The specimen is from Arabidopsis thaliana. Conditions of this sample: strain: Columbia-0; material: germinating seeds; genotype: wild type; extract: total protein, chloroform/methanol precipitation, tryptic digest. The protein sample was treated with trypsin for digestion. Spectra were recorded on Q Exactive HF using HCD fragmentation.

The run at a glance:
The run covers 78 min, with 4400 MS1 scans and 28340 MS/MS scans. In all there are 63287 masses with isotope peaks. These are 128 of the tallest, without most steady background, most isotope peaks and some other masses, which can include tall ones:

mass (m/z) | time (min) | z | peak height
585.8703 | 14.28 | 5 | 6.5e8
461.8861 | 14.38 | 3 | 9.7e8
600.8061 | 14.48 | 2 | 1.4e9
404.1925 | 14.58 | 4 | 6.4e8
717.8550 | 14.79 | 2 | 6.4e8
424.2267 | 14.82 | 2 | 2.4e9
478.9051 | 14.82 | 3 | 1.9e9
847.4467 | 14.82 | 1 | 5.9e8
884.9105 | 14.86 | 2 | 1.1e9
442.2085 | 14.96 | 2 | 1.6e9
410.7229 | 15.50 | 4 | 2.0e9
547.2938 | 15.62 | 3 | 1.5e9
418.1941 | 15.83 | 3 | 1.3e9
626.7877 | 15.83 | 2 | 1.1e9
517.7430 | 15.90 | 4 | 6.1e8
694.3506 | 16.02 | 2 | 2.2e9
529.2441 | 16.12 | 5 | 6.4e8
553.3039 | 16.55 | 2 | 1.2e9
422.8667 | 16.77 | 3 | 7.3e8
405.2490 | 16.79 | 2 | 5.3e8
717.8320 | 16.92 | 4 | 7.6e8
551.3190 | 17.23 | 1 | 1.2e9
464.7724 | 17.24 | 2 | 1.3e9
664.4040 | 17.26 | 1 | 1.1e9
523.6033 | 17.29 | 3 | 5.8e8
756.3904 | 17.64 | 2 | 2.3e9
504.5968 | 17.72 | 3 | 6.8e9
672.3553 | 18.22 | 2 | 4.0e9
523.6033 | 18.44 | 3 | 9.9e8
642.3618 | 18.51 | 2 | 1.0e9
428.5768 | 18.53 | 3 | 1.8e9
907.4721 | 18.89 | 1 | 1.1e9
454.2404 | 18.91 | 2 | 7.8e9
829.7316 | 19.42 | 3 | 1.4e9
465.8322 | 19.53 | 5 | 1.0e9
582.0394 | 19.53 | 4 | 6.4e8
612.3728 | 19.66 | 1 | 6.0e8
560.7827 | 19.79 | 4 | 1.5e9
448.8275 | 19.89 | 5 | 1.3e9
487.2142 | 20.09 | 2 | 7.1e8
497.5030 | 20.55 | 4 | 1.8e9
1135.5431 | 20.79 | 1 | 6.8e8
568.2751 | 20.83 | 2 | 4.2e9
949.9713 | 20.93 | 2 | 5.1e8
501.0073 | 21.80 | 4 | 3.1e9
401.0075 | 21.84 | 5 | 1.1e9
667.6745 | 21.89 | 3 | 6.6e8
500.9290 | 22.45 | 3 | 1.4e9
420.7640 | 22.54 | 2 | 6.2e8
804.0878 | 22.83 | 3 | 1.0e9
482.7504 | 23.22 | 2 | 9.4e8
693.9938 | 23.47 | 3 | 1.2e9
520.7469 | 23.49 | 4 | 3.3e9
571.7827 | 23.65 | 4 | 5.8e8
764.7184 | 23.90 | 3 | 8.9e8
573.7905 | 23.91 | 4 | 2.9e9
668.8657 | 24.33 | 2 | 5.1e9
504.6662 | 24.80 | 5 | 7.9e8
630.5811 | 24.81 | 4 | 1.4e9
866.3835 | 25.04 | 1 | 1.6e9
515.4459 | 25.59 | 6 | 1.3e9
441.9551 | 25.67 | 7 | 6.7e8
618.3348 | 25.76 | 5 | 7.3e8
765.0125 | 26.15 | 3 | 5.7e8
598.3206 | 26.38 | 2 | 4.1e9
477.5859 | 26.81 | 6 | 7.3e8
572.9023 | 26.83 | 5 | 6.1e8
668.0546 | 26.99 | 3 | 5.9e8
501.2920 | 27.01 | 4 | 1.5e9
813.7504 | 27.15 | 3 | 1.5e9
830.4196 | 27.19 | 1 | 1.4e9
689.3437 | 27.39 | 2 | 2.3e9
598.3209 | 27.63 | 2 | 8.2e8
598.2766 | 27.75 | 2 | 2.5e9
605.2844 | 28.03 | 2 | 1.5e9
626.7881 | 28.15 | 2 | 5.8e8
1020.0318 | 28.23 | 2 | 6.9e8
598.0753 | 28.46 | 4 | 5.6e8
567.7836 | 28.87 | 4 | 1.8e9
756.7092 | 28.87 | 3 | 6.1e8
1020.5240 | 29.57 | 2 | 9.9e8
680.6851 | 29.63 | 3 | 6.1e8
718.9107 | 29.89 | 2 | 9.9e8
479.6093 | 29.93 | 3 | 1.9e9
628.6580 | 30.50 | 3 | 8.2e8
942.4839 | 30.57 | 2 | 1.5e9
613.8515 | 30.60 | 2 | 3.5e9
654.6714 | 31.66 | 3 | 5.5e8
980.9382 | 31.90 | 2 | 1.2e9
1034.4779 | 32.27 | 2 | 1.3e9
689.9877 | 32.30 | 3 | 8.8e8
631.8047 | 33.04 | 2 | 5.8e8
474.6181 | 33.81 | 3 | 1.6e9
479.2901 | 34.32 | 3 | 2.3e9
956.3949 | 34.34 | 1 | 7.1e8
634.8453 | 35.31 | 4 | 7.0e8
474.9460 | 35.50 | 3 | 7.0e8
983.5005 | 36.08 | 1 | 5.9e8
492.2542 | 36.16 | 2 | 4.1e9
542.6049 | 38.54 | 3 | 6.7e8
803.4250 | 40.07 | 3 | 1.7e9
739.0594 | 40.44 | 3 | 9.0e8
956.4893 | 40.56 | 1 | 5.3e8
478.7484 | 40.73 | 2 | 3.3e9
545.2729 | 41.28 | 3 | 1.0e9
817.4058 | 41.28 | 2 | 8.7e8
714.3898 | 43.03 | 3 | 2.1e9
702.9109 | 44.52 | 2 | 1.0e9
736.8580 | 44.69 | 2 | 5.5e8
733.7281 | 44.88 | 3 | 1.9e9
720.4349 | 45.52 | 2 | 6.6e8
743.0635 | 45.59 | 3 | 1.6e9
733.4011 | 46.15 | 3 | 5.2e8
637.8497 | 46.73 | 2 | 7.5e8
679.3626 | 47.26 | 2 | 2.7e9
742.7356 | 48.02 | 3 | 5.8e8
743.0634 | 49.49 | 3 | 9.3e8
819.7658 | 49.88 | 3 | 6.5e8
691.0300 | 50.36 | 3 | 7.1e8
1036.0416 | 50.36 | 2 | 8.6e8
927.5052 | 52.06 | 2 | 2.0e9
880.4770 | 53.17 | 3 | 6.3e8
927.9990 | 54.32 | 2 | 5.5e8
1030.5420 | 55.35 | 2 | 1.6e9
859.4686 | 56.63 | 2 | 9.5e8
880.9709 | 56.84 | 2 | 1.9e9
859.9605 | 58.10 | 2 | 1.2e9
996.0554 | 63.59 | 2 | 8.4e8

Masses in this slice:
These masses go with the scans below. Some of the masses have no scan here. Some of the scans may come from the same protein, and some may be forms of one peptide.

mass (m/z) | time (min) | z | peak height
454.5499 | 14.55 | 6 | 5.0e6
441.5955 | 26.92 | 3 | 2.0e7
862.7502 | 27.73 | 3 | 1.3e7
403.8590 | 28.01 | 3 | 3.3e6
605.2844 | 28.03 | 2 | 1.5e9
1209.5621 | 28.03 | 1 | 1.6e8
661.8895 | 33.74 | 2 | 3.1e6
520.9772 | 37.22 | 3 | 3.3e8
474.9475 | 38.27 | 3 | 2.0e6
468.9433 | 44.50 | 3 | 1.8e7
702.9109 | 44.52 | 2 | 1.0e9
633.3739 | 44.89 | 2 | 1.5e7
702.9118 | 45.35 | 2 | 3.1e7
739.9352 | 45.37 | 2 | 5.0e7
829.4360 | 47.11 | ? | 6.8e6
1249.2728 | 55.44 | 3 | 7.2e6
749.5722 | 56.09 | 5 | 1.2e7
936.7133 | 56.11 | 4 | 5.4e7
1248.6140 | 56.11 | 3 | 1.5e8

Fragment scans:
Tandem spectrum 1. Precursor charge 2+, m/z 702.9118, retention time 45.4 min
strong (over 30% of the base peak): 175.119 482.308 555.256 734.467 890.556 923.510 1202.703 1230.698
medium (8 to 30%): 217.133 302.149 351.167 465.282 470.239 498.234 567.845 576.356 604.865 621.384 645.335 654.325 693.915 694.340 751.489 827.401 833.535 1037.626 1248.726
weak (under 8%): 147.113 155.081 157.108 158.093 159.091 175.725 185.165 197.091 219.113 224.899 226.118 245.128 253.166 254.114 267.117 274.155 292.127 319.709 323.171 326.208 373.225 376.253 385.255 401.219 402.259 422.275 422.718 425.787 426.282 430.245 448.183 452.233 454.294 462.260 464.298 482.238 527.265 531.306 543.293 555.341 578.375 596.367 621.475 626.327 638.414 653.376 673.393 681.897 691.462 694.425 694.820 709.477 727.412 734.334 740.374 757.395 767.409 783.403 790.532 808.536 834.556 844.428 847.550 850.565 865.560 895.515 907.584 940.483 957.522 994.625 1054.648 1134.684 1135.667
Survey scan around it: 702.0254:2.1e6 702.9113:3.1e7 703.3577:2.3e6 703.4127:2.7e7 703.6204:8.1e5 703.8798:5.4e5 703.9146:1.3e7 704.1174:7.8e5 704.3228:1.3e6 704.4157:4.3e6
Peak identities:
175.119 → y1 +R
385.255 → y3 +PL
482.308 → y4 +P
638.414 → y5 +R
751.489 → y6 +I
376.253 → y6++
850.565 → y7 +V
425.787 → y7++
907.584 → y8 +G
454.294 → y8++
1054.648 → y9 +F
576.356 → y10++ +P
604.865 → y11++ +G
653.376 → y12++ +N[-17.0265]
197.091 → b2 +VN[-17.0265]
254.114 → b3 +G
351.167 → b4 +P
498.234 → b5 +F
555.256 → b6 +G
654.325 → b7 +V
767.409 → b8 +I
923.510 → b9 +R
462.260 → b9++
1230.698 → b12 +PPL
157.108 → y1-H2O
158.093 → y1-NH3
464.298 → y4-H2O
465.282 → y4-NH3
621.384 → y5-NH3
734.467 → y6-NH3
833.535 → y7-NH3
890.556 → y8-NH3
1037.626 → y9-NH3
1134.684 → y10-NH3
567.845 → y10-NH3++
226.118 → a3
323.171 → a4
470.239 → a5
527.265 → a6
626.327 → a7
895.515 → a9
1202.703 → a12
155.081 → int. GP
217.133 → int. PF-CO
245.128 → int. PF
302.149 → int. GPF
401.219 → int. PFGV
426.282 → int. GVIR
Best match: VN[-17.0265]GPFGVIRPPLR 75%

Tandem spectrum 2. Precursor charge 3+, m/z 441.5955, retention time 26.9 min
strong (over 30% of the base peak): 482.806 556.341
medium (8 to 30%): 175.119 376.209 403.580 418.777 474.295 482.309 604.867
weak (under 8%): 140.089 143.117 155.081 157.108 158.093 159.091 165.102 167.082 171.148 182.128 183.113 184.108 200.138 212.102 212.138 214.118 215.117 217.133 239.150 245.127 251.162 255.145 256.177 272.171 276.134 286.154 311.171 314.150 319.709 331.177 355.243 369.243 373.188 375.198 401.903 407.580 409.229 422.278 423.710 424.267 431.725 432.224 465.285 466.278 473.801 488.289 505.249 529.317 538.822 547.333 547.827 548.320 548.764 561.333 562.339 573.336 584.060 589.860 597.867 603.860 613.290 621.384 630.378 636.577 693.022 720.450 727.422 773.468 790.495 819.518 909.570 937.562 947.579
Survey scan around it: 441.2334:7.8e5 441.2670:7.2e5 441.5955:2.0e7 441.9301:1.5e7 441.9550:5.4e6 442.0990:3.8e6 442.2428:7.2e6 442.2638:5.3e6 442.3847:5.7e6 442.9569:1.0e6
Peak identities:
175.119 → y1 +R
482.309 → y4 +PPL
319.709 → y5++ +R
604.867 → y11++
403.580 → y11+++
157.108 → y1-H2O
158.093 → y1-NH3
465.285 → y4-NH3
621.384 → y5-NH3
Best match: NGPFGVIRPPLR 60%; else NPGFGVIRPPLR 5%
The peaks leave doubt about the order of one residue pair.

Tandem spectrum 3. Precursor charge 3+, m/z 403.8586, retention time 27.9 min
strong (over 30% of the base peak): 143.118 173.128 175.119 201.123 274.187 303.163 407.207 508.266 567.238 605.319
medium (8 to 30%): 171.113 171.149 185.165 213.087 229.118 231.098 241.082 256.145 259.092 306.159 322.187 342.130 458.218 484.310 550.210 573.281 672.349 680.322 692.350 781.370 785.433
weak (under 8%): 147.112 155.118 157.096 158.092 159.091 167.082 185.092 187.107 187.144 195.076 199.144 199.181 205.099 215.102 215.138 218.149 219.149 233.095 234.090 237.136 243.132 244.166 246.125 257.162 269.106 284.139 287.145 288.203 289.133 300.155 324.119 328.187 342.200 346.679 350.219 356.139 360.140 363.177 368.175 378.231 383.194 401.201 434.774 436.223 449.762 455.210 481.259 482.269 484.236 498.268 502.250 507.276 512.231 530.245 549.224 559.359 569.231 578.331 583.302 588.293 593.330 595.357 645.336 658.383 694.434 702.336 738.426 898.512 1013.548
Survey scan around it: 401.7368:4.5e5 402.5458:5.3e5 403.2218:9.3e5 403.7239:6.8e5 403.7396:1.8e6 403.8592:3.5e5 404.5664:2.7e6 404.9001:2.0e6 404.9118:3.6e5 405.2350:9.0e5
Peak identities:
175.119 → y1 +R
306.159 → y2 +M
407.207 → y3 +T
567.238 → y4 +C[+57.0215]
680.322 → y5 +L
781.370 → y6 +T
171.113 → b2 +GL
300.155 → b3 +E
530.245 → b5 +ET
158.092 → y1-NH3
289.133 → y2-NH3
549.224 → y4-H2O
550.210 → y4-NH3
512.231 → b5-H2O
143.118 → a2
502.250 → a5
342.130 → int. EET-H2O
360.140 → int. EET
Best match: GLEETLC[+57.0215]TMR 99%

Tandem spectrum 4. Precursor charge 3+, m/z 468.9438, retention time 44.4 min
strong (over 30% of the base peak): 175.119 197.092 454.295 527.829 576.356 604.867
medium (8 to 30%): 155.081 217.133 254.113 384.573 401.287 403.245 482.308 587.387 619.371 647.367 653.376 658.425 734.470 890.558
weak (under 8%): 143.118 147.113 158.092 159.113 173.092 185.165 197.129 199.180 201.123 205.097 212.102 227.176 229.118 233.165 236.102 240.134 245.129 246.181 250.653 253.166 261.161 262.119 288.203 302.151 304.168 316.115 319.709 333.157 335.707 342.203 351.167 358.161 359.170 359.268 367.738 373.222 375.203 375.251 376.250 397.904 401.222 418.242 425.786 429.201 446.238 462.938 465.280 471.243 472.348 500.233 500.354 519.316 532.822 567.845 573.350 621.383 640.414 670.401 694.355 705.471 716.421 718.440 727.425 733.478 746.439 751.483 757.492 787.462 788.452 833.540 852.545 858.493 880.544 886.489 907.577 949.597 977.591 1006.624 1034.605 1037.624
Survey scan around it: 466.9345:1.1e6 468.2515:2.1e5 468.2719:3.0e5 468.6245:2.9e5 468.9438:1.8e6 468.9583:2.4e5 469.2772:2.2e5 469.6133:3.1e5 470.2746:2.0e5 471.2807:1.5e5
Peak identities:
175.119 → y1 +R
288.203 → y2 +L
482.308 → y4 +PP
319.709 → y5++ +R
376.250 → y6++ +I
425.786 → y7++ +V
907.577 → y8 +G
454.295 → y8++
527.829 → y9++ +F
576.356 → y10++ +P
384.573 → y10+++
604.867 → y11++ +G
653.376 → y12++ +N[-17.0265]
197.092 → b2 +VN[-17.0265]
254.113 → b3 +G
351.167 → b4 +P
158.092 → y1-NH3
465.280 → y4-NH3
621.383 → y5-NH3
734.470 → y6-NH3
367.738 → y6-NH3++
833.540 → y7-NH3
890.558 → y8-NH3
1037.624 → y9-NH3
519.316 → y9-NH3++
567.845 → y10-NH3++
236.102 → b3-H2O
333.157 → b4-H2O
462.938 → p-H2O+++
155.081 → int. GP
205.097 → int. FG
217.133 → int. PF-CO
245.129 → int. PF
302.151 → int. GPF
304.168 → int. FGV
359.170 → int. GPFG
670.401 → int. PFGVIR
Best match: VN[-17.0265]GPFGVIRPPLR 75%

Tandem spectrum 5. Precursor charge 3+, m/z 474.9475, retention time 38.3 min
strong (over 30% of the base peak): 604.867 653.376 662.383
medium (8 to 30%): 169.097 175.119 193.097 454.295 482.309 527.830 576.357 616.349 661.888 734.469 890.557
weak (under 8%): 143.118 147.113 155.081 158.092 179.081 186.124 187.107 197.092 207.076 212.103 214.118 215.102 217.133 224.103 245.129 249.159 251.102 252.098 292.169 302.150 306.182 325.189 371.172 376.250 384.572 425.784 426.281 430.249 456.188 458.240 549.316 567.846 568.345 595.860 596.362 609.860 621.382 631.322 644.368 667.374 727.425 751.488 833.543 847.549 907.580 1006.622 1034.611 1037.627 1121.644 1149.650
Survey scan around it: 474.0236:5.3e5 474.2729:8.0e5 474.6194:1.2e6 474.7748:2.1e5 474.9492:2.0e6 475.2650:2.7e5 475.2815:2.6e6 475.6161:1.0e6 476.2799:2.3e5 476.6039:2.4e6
Peak identities:
175.119 → y1 +R
482.309 → y4 +PPL
751.488 → y6 +IR
376.250 → y6++
425.784 → y7++ +V
907.580 → y8 +G
454.295 → y8++
527.830 → y9++ +F
576.357 → y10++ +P
384.572 → y10+++
604.867 → y11++ +G
662.383 → y12++ +N[+0.9840]
215.102 → b2 +VN[+0.9840]
158.092 → y1-NH3
621.382 → y5-NH3
734.469 → y6-NH3
833.543 → y7-NH3
890.557 → y8-NH3
1037.627 → y9-NH3
567.846 → y10-NH3++
197.092 → b2-H2O
616.349 → b12-NH3++
187.107 → a2
155.081 → int. GP
217.133 → int. PF-CO
245.129 → int. PF
302.150 → int. GPF
426.281 → int. GVIR
568.345 → y10-NH3++ isotope
Best match: VN[+0.9840]GPFGVIRPPLR 98%

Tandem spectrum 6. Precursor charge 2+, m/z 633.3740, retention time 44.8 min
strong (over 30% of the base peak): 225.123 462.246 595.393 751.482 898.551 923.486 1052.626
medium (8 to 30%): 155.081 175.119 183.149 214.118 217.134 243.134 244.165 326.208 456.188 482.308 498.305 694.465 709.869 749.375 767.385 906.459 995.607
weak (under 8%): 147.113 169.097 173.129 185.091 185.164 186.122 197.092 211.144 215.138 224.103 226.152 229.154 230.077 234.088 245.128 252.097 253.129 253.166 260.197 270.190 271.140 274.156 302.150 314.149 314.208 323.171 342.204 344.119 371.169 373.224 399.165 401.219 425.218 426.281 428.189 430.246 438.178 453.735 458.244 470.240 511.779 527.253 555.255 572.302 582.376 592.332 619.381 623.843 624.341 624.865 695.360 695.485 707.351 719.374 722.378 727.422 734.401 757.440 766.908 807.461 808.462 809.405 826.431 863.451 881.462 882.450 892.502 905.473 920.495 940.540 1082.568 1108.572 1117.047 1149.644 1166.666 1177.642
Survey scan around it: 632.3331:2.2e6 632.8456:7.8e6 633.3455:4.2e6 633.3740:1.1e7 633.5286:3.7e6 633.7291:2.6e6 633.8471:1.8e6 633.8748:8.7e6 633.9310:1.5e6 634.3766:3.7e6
Peak identities:
229.154 → y2 +PL
326.208 → y3 +P
482.308 → y4 +R
595.393 → y5 +I
694.465 → y6 +V
751.482 → y7 +G
898.551 → y8 +F
995.607 → y9 +P
498.305 → y9++
1052.626 → y10 +G
1166.666 → y11 +N
214.118 → b2 +VN
271.140 → b3 +G
940.540 → b9
211.144 → y2-H2O
1149.644 → y11-NH3
197.092 → b2-NH3
253.129 → b3-H2O
555.255 → b6-NH3
186.122 → a2
155.081 → int. GP
217.134 → int. PF-CO
245.128 → int. PF
270.190 → int. IR
302.150 → int. GPF
401.219 → int. PFGV
426.281 → int. GVIR
Best match: VNGPFGVIRPPL 99%

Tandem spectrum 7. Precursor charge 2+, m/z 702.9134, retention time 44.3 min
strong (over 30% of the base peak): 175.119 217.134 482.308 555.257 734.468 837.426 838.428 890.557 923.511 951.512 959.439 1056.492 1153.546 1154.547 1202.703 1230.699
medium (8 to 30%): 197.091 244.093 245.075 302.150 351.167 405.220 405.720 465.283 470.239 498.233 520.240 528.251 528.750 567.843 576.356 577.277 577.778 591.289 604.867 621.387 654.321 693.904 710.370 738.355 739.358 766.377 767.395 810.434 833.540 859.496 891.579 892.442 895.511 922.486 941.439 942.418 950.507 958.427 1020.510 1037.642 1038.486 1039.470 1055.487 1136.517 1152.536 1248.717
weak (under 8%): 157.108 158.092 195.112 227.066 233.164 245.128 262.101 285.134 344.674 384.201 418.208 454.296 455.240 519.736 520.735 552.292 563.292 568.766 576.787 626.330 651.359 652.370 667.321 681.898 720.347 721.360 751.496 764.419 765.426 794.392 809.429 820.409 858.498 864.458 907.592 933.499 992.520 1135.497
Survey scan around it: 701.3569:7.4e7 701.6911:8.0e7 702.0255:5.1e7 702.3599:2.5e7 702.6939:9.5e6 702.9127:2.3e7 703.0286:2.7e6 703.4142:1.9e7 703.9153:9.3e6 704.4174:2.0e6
Relative to scan 5, this peptide measures about 18.01 Da lighter. Shared peaks include scan 5's y1, y4, y6, y8, y8++, y10++ and y11++. Moved by the same mass: scan 5's b2 to 197.091.
Peak identities:
175.119 → y1 +R
482.308 → y4 +PPL
751.496 → y6 +IR
907.592 → y8 +GV
454.296 → y8++
576.356 → y10++ +PF
604.867 → y11++ +G
197.091 → b2 +VN[-17.0265]
351.167 → b4 +GP
498.233 → b5 +F
555.257 → b6 +G
654.321 → b7 +V
923.511 → b9 +IR
1230.699 → b12 +PPL
157.108 → y1-H2O
158.092 → y1-NH3
465.283 → y4-NH3
621.387 → y5-NH3
734.468 → y6-NH3
833.540 → y7-NH3
890.557 → y8-NH3
567.843 → y10-NH3++
470.239 → a5
626.330 → a7
895.511 → a9
1202.703 → a12
693.904 → p-H2O++
302.150 → int. GPF
Best match: VN[-17.0265]GPFGVIRPPLR 75%

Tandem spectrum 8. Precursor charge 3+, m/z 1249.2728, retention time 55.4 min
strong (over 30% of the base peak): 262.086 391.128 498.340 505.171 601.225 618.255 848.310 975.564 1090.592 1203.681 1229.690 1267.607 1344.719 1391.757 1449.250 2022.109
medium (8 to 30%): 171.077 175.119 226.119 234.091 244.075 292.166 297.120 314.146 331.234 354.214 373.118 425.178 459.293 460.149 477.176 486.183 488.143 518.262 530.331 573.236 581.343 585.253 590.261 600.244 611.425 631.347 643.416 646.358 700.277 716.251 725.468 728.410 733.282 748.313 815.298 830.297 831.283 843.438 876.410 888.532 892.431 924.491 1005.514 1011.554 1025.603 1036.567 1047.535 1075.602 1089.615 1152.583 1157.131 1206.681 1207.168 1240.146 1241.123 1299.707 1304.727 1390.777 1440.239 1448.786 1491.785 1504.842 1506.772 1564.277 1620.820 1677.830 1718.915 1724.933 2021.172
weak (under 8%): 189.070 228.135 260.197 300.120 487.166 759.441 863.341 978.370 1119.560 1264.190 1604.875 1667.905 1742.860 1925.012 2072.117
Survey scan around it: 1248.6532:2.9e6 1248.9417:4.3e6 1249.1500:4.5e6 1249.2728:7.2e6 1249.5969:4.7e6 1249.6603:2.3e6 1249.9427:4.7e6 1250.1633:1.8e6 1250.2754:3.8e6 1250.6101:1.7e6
Peak identities:
175.119 → y1 +R
498.340 → y4 +PIL
611.425 → y5 +L
725.468 → y6 +N
888.532 → y7 +Y
975.564 → y8 +S
1090.592 → y9 +N[+0.9840]
1203.681 → y10 +L
1304.727 → y11 +T
1391.757 → y12 +S
1504.842 → y13 +I
1667.905 → y14 +Y
1724.933 → y15 +G
2022.109 → y18 +PSL
1011.554 → y18++
1075.602 → y19++ +K
1157.131 → y20++ +Y
1206.681 → y21++ +V
1264.190 → y22++ +D
1299.707 → y23++ +A
1449.250 → y26++ +PSD
1506.772 → y27++ +D
1564.277 → y28++ +D
1620.820 → y29++ +L
1677.830 → y30++ +N
262.086 → b2 +C[+57.0215]T
391.128 → b3 +E
505.171 → b4 +N
618.255 → b5 +L
733.282 → b6 +D
848.310 → b7 +D
1440.239 → y26-H2O++
244.075 → b2-H2O
373.118 → b3-H2O
487.166 → b4-H2O
488.143 → b4-NH3
600.244 → b5-H2O
601.225 → b5-NH3
716.251 → b6-NH3
830.297 → b7-H2O
831.283 → b7-NH3
234.091 → a2
477.176 → a4
590.261 → a5
228.135 → int. NL
292.166 → int. YK
300.120 → int. DPS
486.183 → int. PSDAD
518.262 → int. PSLGY
585.253 → int. PSDADV
631.347 → int. PSLGYI
Best match: C[+57.0215]TENLDDPSDADVYKPSLGYISTLN[+0.9840]SYNLPILR picked at isotope +1 90%

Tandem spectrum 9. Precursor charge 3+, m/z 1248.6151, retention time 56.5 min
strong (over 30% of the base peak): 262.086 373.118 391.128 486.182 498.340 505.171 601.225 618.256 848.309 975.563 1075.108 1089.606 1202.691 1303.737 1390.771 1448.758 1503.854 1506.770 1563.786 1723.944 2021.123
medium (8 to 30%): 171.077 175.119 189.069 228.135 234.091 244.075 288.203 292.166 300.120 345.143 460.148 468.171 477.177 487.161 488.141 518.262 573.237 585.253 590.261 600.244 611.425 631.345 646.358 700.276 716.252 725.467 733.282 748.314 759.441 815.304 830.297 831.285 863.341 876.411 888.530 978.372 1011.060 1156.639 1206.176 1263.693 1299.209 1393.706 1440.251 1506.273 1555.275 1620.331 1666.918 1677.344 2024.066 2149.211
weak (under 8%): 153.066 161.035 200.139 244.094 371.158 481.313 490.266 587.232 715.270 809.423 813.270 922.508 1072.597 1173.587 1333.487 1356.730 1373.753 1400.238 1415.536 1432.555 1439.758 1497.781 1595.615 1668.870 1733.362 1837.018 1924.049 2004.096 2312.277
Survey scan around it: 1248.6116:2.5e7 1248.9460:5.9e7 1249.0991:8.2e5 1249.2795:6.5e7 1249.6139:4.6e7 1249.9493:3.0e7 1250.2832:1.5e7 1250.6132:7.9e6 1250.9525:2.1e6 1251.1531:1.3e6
Peak identities:
175.119 → y1 +R
288.203 → y2 +L
498.340 → y4 +PI
611.425 → y5 +L
725.467 → y6 +N
888.530 → y7 +Y
975.563 → y8 +S
1089.606 → y9 +N
1202.691 → y10 +L
1303.737 → y11 +T
1390.771 → y12 +S
1503.854 → y13 +I
1666.918 → y14 +Y
1723.944 → y15 +G
1837.018 → y16 +L
1924.049 → y17 +S
2021.123 → y18 +P
1011.060 → y18++
2149.211 → y19 +K
1075.108 → y19++
2312.277 → y20 +Y
1156.639 → y20++
1206.176 → y21++ +V
1263.693 → y22++ +D
1299.209 → y23++ +A
1400.238 → y25++ +SD
1448.758 → y26++ +P
1506.273 → y27++ +D
1563.786 → y28++ +D
1620.331 → y29++ +L
1677.344 → y30++ +N
262.086 → b2 +C[+57.0215]T
391.128 → b3 +E
505.171 → b4 +N
618.256 → b5 +L
733.282 → b6 +D
848.309 → b7 +D
1333.487 → b12
1432.555 → b13 +V
1595.615 → b14 +Y
481.313 → y4-NH3
1373.753 → y12-NH3
2004.096 → y18-NH3
1439.758 → y26-H2O++
1440.251 → y26-NH3++
1555.275 → y28-NH3++
1733.362 → y31-NH3++
244.075 → b2-H2O
373.118 → b3-H2O
487.161 → b4-H2O
488.141 → b4-NH3
600.244 → b5-H2O
601.225 → b5-NH3
715.270 → b6-H2O
716.252 → b6-NH3
830.297 → b7-H2O
831.285 → b7-NH3
1415.536 → b13-NH3
234.091 → a2
477.177 → a4
590.261 → a5
200.139 → int. NL-CO
228.135 → int. NL
244.094 → int. EN
292.166 → int. YK
300.120 → int. DPS
345.143 → int. TEN
371.158 → int. PSDA
486.182 → int. PSDAD
518.262 → int. PSLGY
585.253 → int. PSDADV
631.345 → int. PSLGYI
1506.770 → y27++ isotope
Best match: C[+57.0215]TENLDDPSDADVYKPSLGYISTLNSYNLPILR 99%

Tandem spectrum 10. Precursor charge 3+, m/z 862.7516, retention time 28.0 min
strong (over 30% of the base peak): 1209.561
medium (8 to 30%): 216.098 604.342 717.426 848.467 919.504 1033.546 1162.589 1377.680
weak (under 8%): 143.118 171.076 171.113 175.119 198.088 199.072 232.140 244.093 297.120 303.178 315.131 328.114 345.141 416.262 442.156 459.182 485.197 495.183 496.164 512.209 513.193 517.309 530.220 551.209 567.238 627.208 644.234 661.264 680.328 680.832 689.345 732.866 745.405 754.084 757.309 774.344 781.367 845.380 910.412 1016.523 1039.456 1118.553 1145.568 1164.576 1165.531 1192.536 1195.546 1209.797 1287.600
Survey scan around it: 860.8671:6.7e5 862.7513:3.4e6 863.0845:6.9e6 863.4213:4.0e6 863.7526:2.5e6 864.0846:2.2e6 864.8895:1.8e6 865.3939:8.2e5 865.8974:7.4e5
Peak identities:
175.119 → y1 +R
567.238 → y4 +C[+57.0215]TM
680.328 → y5 +L
781.367 → y6 +T
910.412 → y7 +E
1039.456 → y8 +E
1209.561 → y10 +GL
1192.536 → y10-NH3
244.093 → int. GEG
Best match: RGEGGQQPHEIAN[+0.9840]GLEETLC[+57.0215]TMR picked at isotope +2 50%; else RGEGGQQPHEIANGLEETLC[+57.0215]TMR picked at isotope +3 40%
The extra dalton could be deamidation or an isotope peak.

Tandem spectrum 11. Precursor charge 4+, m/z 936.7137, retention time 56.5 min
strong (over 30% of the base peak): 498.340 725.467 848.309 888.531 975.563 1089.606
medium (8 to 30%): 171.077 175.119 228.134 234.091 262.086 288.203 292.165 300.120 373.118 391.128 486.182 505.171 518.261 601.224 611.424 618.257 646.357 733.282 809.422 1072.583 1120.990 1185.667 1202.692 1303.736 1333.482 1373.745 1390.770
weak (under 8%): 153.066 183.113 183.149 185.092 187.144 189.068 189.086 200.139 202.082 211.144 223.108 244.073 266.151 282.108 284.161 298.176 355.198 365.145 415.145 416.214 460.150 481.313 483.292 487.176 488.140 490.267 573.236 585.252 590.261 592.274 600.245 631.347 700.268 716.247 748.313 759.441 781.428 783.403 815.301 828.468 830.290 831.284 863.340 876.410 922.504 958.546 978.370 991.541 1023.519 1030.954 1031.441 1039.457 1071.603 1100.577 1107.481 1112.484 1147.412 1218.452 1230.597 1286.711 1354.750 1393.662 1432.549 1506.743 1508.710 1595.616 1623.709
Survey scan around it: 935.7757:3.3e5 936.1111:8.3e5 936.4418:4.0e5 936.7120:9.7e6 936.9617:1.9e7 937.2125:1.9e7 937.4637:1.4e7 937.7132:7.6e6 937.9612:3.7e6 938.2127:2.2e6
Same neutral mass as scan 9, in a different charge state and at about the same time. Recurring here: scan 9's y5, y6, y7, y8, y9, y10, y11 and y12.
Peak identities:
175.119 → y1 +R
288.203 → y2 +L
498.340 → y4 +PI
611.424 → y5 +L
725.467 → y6 +N
888.531 → y7 +Y
975.563 → y8 +S
1089.606 → y9 +N
1202.692 → y10 +L
1303.736 → y11 +T
1390.770 → y12 +S
262.086 → b2 +C[+57.0215]T
391.128 → b3 +E
505.171 → b4 +N
618.257 → b5 +L
733.282 → b6 +D
848.309 → b7 +D
1147.412 → b10 +PSD
1218.452 → b11 +A
1333.482 → b12 +D
1432.549 → b13 +V
1595.616 → b14 +Y
1039.457 → b19++
1120.990 → b20++ +Y
481.313 → y4-NH3
1071.603 → y9-H2O
1072.583 → y9-NH3
1185.667 → y10-NH3
1286.711 → y11-NH3
1373.745 → y12-NH3
244.073 → b2-H2O
373.118 → b3-H2O
488.140 → b4-NH3
600.245 → b5-H2O
601.224 → b5-NH3
831.284 → b7-NH3
234.091 → a2
590.261 → a5
171.077 → int. ST-H2O
183.149 → int. LP-CO
185.092 → int. PS
189.086 → int. ST
200.139 → int. NL-CO
202.082 → int. NS
211.144 → int. LP
228.134 → int. NL
282.108 → int. DPS-H2O
292.165 → int. YK
298.176 → int. PSL
300.120 → int. DPS
355.198 → int. PSLG
365.145 → int. NSY
415.145 → int. DDPS
416.214 → int. STLN
486.182 → int. PSDAD
518.261 → int. PSLGY
585.252 → int. PSDADV
631.347 → int. PSLGYI
Best match: C[+57.0215]TENLDDPSDADVYKPSLGYISTLNSYNLPILR 99%

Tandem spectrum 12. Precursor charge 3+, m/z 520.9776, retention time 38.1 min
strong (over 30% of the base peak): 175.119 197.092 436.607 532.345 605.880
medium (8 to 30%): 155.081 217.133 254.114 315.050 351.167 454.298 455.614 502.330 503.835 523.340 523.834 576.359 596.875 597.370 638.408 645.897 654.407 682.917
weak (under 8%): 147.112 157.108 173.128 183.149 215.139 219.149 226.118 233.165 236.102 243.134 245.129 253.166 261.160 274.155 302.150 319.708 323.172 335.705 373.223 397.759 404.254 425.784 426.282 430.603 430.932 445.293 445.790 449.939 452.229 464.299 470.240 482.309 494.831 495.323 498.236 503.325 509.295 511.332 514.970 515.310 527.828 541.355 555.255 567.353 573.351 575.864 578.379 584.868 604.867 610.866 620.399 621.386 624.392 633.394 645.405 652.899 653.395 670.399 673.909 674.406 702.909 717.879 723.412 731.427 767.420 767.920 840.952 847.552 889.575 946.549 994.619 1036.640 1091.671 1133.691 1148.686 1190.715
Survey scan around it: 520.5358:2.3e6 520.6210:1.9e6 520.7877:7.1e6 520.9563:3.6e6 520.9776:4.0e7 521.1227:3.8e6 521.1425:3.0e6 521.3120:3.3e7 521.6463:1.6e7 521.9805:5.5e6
Peak identities:
175.119 → y1 +R
541.355 → y4 +PLR
638.408 → y5 +P
319.708 → y5++
397.759 → y6++ +R
454.298 → y7++ +I
503.835 → y8++ +V
532.345 → y9++ +G
605.880 → y10++ +F
654.407 → y11++ +P
436.607 → y11+++
682.917 → y12++ +G
455.614 → y12+++
731.427 → y13++ +N[-17.0265]
197.092 → b2 +VN[-17.0265]
254.114 → b3 +G
351.167 → b4 +P
498.236 → b5 +F
555.255 → b6 +G
157.108 → y1-H2O
621.386 → y5-NH3
445.790 → y7-NH3++
495.323 → y8-NH3++
523.834 → y9-NH3++
597.370 → y10-NH3++
645.897 → y11-NH3++
674.406 → y12-NH3++
236.102 → b3-H2O
226.118 → a3
323.172 → a4
470.240 → a5
514.970 → p-H2O+++
155.081 → int. GP
217.133 → int. PF-CO
245.129 → int. PF
302.150 → int. GPF
426.282 → int. GVIR
464.299 → int. IRPP
670.399 → int. PFGVIR
515.310 → p-H2O+++ isotope
Best match: VN[-17.0265]GPFGVIRPPLRR 75%

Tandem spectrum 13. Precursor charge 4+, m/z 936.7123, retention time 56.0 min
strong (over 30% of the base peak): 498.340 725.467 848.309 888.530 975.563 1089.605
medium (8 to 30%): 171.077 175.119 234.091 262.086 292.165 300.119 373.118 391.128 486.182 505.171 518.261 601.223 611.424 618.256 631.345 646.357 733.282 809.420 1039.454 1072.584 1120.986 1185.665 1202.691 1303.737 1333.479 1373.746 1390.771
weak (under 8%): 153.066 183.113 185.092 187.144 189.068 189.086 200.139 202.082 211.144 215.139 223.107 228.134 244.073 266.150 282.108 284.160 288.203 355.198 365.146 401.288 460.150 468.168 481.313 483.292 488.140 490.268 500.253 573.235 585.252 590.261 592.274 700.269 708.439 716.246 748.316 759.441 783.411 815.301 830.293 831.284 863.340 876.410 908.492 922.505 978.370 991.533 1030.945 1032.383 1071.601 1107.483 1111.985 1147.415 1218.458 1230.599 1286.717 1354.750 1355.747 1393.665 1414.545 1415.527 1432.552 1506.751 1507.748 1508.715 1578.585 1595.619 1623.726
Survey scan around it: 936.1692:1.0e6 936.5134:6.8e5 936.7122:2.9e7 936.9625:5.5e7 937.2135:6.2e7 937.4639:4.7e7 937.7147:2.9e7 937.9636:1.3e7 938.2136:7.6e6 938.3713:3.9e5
Same neutral mass as scan 9, at another charge. Shared peaks include that scan's y5, y6, y7, y8, y9, y10, y11 and y12.
Peak identities:
175.119 → y1 +R
288.203 → y2 +L
401.288 → y3 +I
498.340 → y4 +P
611.424 → y5 +L
725.467 → y6 +N
888.530 → y7 +Y
975.563 → y8 +S
1089.605 → y9 +N
1202.691 → y10 +L
1303.737 → y11 +T
1390.771 → y12 +S
262.086 → b2 +C[+57.0215]T
391.128 → b3 +E
505.171 → b4 +N
618.256 → b5 +L
733.282 → b6 +D
848.309 → b7 +D
1147.415 → b10 +PSD
1218.458 → b11 +A
1333.479 → b12 +D
1432.552 → b13 +V
1595.619 → b14 +Y
1039.454 → b19++
1120.986 → b20++ +Y
481.313 → y4-NH3
708.439 → y6-NH3
1071.601 → y9-H2O
1072.584 → y9-NH3
1185.665 → y10-NH3
1286.717 → y11-NH3
1373.746 → y12-NH3
244.073 → b2-H2O
373.118 → b3-H2O
488.140 → b4-NH3
601.223 → b5-NH3
830.293 → b7-H2O
831.284 → b7-NH3
1414.545 → b13-H2O
1415.527 → b13-NH3
1578.585 → b14-NH3
1030.945 → b19-NH3++
1111.985 → b20-H2O++
234.091 → a2
590.261 → a5
171.077 → int. ST-H2O
185.092 → int. PS
187.144 → int. TL-CO
189.086 → int. ST
200.139 → int. NL-CO
202.082 → int. NS
211.144 → int. LP
215.139 → int. TL
228.134 → int. NL
282.108 → int. DPS-H2O
292.165 → int. YK
300.119 → int. DPS
355.198 → int. PSLG
365.146 → int. NSY
486.182 → int. PSDAD
518.261 → int. PSLGY
585.252 → int. PSDADV
631.345 → int. PSLGYI
Best match: C[+57.0215]TENLDDPSDADVYKPSLGYISTLNSYNLPILR 99%

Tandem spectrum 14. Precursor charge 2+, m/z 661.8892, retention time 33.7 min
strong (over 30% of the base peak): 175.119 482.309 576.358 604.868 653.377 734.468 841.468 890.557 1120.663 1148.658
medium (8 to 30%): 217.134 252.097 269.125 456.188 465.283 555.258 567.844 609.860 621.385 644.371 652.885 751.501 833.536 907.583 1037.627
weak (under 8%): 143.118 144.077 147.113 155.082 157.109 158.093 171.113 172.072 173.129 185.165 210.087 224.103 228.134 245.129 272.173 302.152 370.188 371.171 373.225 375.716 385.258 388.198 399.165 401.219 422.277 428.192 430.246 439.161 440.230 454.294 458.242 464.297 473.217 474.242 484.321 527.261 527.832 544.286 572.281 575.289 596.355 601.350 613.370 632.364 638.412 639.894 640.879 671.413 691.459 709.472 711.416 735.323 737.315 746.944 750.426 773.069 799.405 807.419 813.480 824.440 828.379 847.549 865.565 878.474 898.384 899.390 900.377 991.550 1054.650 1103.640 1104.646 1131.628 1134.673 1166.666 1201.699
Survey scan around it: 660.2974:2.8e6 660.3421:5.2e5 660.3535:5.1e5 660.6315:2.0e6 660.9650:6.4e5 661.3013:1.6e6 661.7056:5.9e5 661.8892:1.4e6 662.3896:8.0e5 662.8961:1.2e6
Compared with scan 5, the neutral mass is about 100.06 Da lighter. Recurring here: that scan's y1, y4, y6, y8, y8++, y9++, y10++ and y11++.
Peak identities:
175.119 → y1 +R
385.258 → y3 +PL
482.309 → y4 +P
638.412 → y5 +R
751.501 → y6 +I
907.583 → y8 +GV
454.294 → y8++
1054.650 → y9 +F
527.832 → y9++
576.358 → y10++ +P
604.868 → y11++ +G
172.072 → b2 +NG
269.125 → b3 +P
473.217 → b5 +FG
572.281 → b6 +V
841.468 → b8 +IR
1148.658 → b11 +PPL
157.109 → y1-H2O
158.093 → y1-NH3
464.297 → y4-H2O
465.283 → y4-NH3
621.385 → y5-NH3
734.468 → y6-NH3
833.536 → y7-NH3
890.557 → y8-NH3
1037.627 → y9-NH3
1134.673 → y10-NH3
567.844 → y10-NH3++
596.355 → y11-NH3++
252.097 → b3-NH3
399.165 → b4-NH3
456.188 → b5-NH3
555.258 → b6-NH3
824.440 → b8-NH3
1131.628 → b11-NH3
144.077 → a2
544.286 → a6
1120.663 → a11
652.885 → p-H2O++
653.377 → p-NH3++
155.082 → int. GP
217.134 → int. PF-CO
245.129 → int. PF
302.152 → int. GPF
401.219 → int. PFGV
Best match: NGPFGVIRPPLR 99%

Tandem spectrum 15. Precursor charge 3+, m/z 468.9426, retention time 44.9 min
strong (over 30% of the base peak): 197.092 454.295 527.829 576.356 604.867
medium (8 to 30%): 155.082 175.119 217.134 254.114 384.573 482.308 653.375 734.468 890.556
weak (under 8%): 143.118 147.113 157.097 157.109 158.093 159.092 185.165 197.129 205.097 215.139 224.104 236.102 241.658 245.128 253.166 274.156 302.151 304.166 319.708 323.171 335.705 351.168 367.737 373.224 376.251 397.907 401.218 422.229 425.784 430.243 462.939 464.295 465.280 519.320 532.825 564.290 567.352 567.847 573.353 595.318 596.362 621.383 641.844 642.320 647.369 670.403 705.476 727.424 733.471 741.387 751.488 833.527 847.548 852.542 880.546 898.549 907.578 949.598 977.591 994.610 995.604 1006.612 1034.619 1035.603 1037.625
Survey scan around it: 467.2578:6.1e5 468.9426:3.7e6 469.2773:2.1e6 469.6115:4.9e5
Against scan 5, this peptide measures about 18.01 Da lighter. The peaks in common include that scan's y6++, y7++, y8, y8++, y9++, y10++, y10+++ and y11++. Moved by the same mass, divided by the ion's charge: that scan's b2 to 197.092, y12++ to 653.375.
Peak identities:
175.119 → y1 +R
482.308 → y4 +PPL
241.658 → y4++
319.708 → y5++ +R
751.488 → y6 +I
376.251 → y6++
425.784 → y7++ +V
907.578 → y8 +G
454.295 → y8++
527.829 → y9++ +F
576.356 → y10++ +P
384.573 → y10+++
604.867 → y11++ +G
653.375 → y12++ +N[-17.0265]
197.092 → b2 +VN[-17.0265]
254.114 → b3 +G
351.168 → b4 +P
157.109 → y1-H2O
158.093 → y1-NH3
464.295 → y4-H2O
465.280 → y4-NH3
621.383 → y5-NH3
734.468 → y6-NH3
367.737 → y6-NH3++
890.556 → y8-NH3
1037.625 → y9-NH3
519.320 → y9-NH3++
567.847 → y10-NH3++
236.102 → b3-H2O
323.171 → a4
462.939 → p-H2O+++
155.082 → int. GP
157.097 → int. GV
205.097 → int. FG
217.134 → int. PF-CO
245.128 → int. PF
302.151 → int. GPF
304.166 → int. FGV
401.218 → int. PFGV
670.403 → int. PFGVIR
Best match: VN[-17.0265]GPFGVIRPPLR 75%

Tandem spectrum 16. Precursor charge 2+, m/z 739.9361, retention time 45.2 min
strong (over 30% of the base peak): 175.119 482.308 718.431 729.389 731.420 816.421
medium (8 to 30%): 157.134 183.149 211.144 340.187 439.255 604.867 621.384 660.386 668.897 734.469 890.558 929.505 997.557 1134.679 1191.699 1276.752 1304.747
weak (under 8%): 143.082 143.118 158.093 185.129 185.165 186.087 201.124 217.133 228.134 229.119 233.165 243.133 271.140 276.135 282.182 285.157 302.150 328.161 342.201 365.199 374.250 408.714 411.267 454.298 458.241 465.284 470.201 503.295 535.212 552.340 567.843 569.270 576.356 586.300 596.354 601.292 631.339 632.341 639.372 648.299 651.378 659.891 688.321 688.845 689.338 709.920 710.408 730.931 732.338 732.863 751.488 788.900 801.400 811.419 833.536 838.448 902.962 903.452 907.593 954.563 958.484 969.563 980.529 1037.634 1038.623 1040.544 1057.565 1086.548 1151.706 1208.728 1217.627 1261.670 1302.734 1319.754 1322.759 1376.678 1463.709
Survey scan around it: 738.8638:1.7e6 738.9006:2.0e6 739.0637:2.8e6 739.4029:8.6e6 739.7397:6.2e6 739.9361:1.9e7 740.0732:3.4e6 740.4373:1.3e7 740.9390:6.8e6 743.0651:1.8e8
Compared with scan 5, the neutral mass is about 56.04 Da heavier. Shared peaks include scan 5's y1, y4, y6, y8++, y10++ and y11++. Shifted by that mass: scan 5's b2 to 271.140.
Peak identities:
175.119 → y1 +R
482.308 → y4 +PPL
751.488 → y6 +IR
454.298 → y8++ +GV
1151.706 → y10 +PF
576.356 → y10++
1208.728 → y11 +G
604.867 → y11++
1322.759 → y12 +N
271.140 → b2 +[+57.0215]-VN
328.161 → b3 +G
997.557 → b9
1304.747 → b12 +PPL
158.093 → y1-NH3
465.284 → y4-NH3
621.384 → y5-NH3
734.469 → y6-NH3
833.536 → y7-NH3
890.558 → y8-NH3
1037.634 → y9-NH3
1134.679 → y10-NH3
567.843 → y10-NH3++
1191.699 → y11-NH3
596.354 → y11-NH3++
980.529 → b9-NH3
969.563 → a9
1276.752 → a12
730.931 → p-H2O++
731.420 → p-NH3++
302.150 → int. GPF
Best match: [+57.0215]-VNGPFGVIRPPLR 80%

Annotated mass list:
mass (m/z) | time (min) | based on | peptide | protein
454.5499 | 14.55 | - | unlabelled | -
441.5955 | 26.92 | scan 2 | NGPFGVIRPPLR (uncertain) | CRB, if the peptide is right
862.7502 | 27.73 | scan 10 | RGEGGQQPHEIAN[+0.9840]GLEETLC[+57.0215]TMR picked at isotope +2 (uncertain) | CRB
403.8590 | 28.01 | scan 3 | GLEETLC[+57.0215]TMR | CRB
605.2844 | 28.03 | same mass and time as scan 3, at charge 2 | GLEETLC[+57.0215]TMR | CRB
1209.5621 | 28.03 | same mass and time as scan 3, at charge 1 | GLEETLC[+57.0215]TMR | CRB
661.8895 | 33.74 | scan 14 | NGPFGVIRPPLR | CRB
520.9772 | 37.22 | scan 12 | VN[-17.0265]GPFGVIRPPLRR (uncertain) | CRB, if the peptide is right
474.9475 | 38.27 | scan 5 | VN[+0.9840]GPFGVIRPPLR | CRB
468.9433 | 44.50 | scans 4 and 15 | VN[-17.0265]GPFGVIRPPLR (uncertain) | CRB, if the peptide is right
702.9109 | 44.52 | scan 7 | VN[-17.0265]GPFGVIRPPLR (uncertain) | CRB, if the peptide is right
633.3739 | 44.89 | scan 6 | VNGPFGVIRPPL | CRB
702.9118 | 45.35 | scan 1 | VN[-17.0265]GPFGVIRPPLR (uncertain) | CRB, if the peptide is right
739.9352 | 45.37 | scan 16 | [+57.0215]-VNGPFGVIRPPLR (uncertain) | CRB, if the peptide is right
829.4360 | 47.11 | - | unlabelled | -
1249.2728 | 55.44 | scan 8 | C[+57.0215]TENLDDPSDADVYKPSLGYISTLN[+0.9840]SYNLPILR picked at isotope +1 | CRB
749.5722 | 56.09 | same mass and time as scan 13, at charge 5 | C[+57.0215]TENLDDPSDADVYKPSLGYISTLNSYNLPILR | CRB
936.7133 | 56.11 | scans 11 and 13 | C[+57.0215]TENLDDPSDADVYKPSLGYISTLNSYNLPILR | CRB
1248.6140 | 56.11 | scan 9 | C[+57.0215]TENLDDPSDADVYKPSLGYISTLNSYNLPILR | CRB

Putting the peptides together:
- Scans 3, 5, 6, 8, 9, 10, 11, 13 and 14: 6 peptides of 12S seed storage protein CRB (CRB, P15456). These scans cover residues 244-312 of its 455 residues. Scans 1, 2, 4, 7, 12, 15 and 16 may belong here too.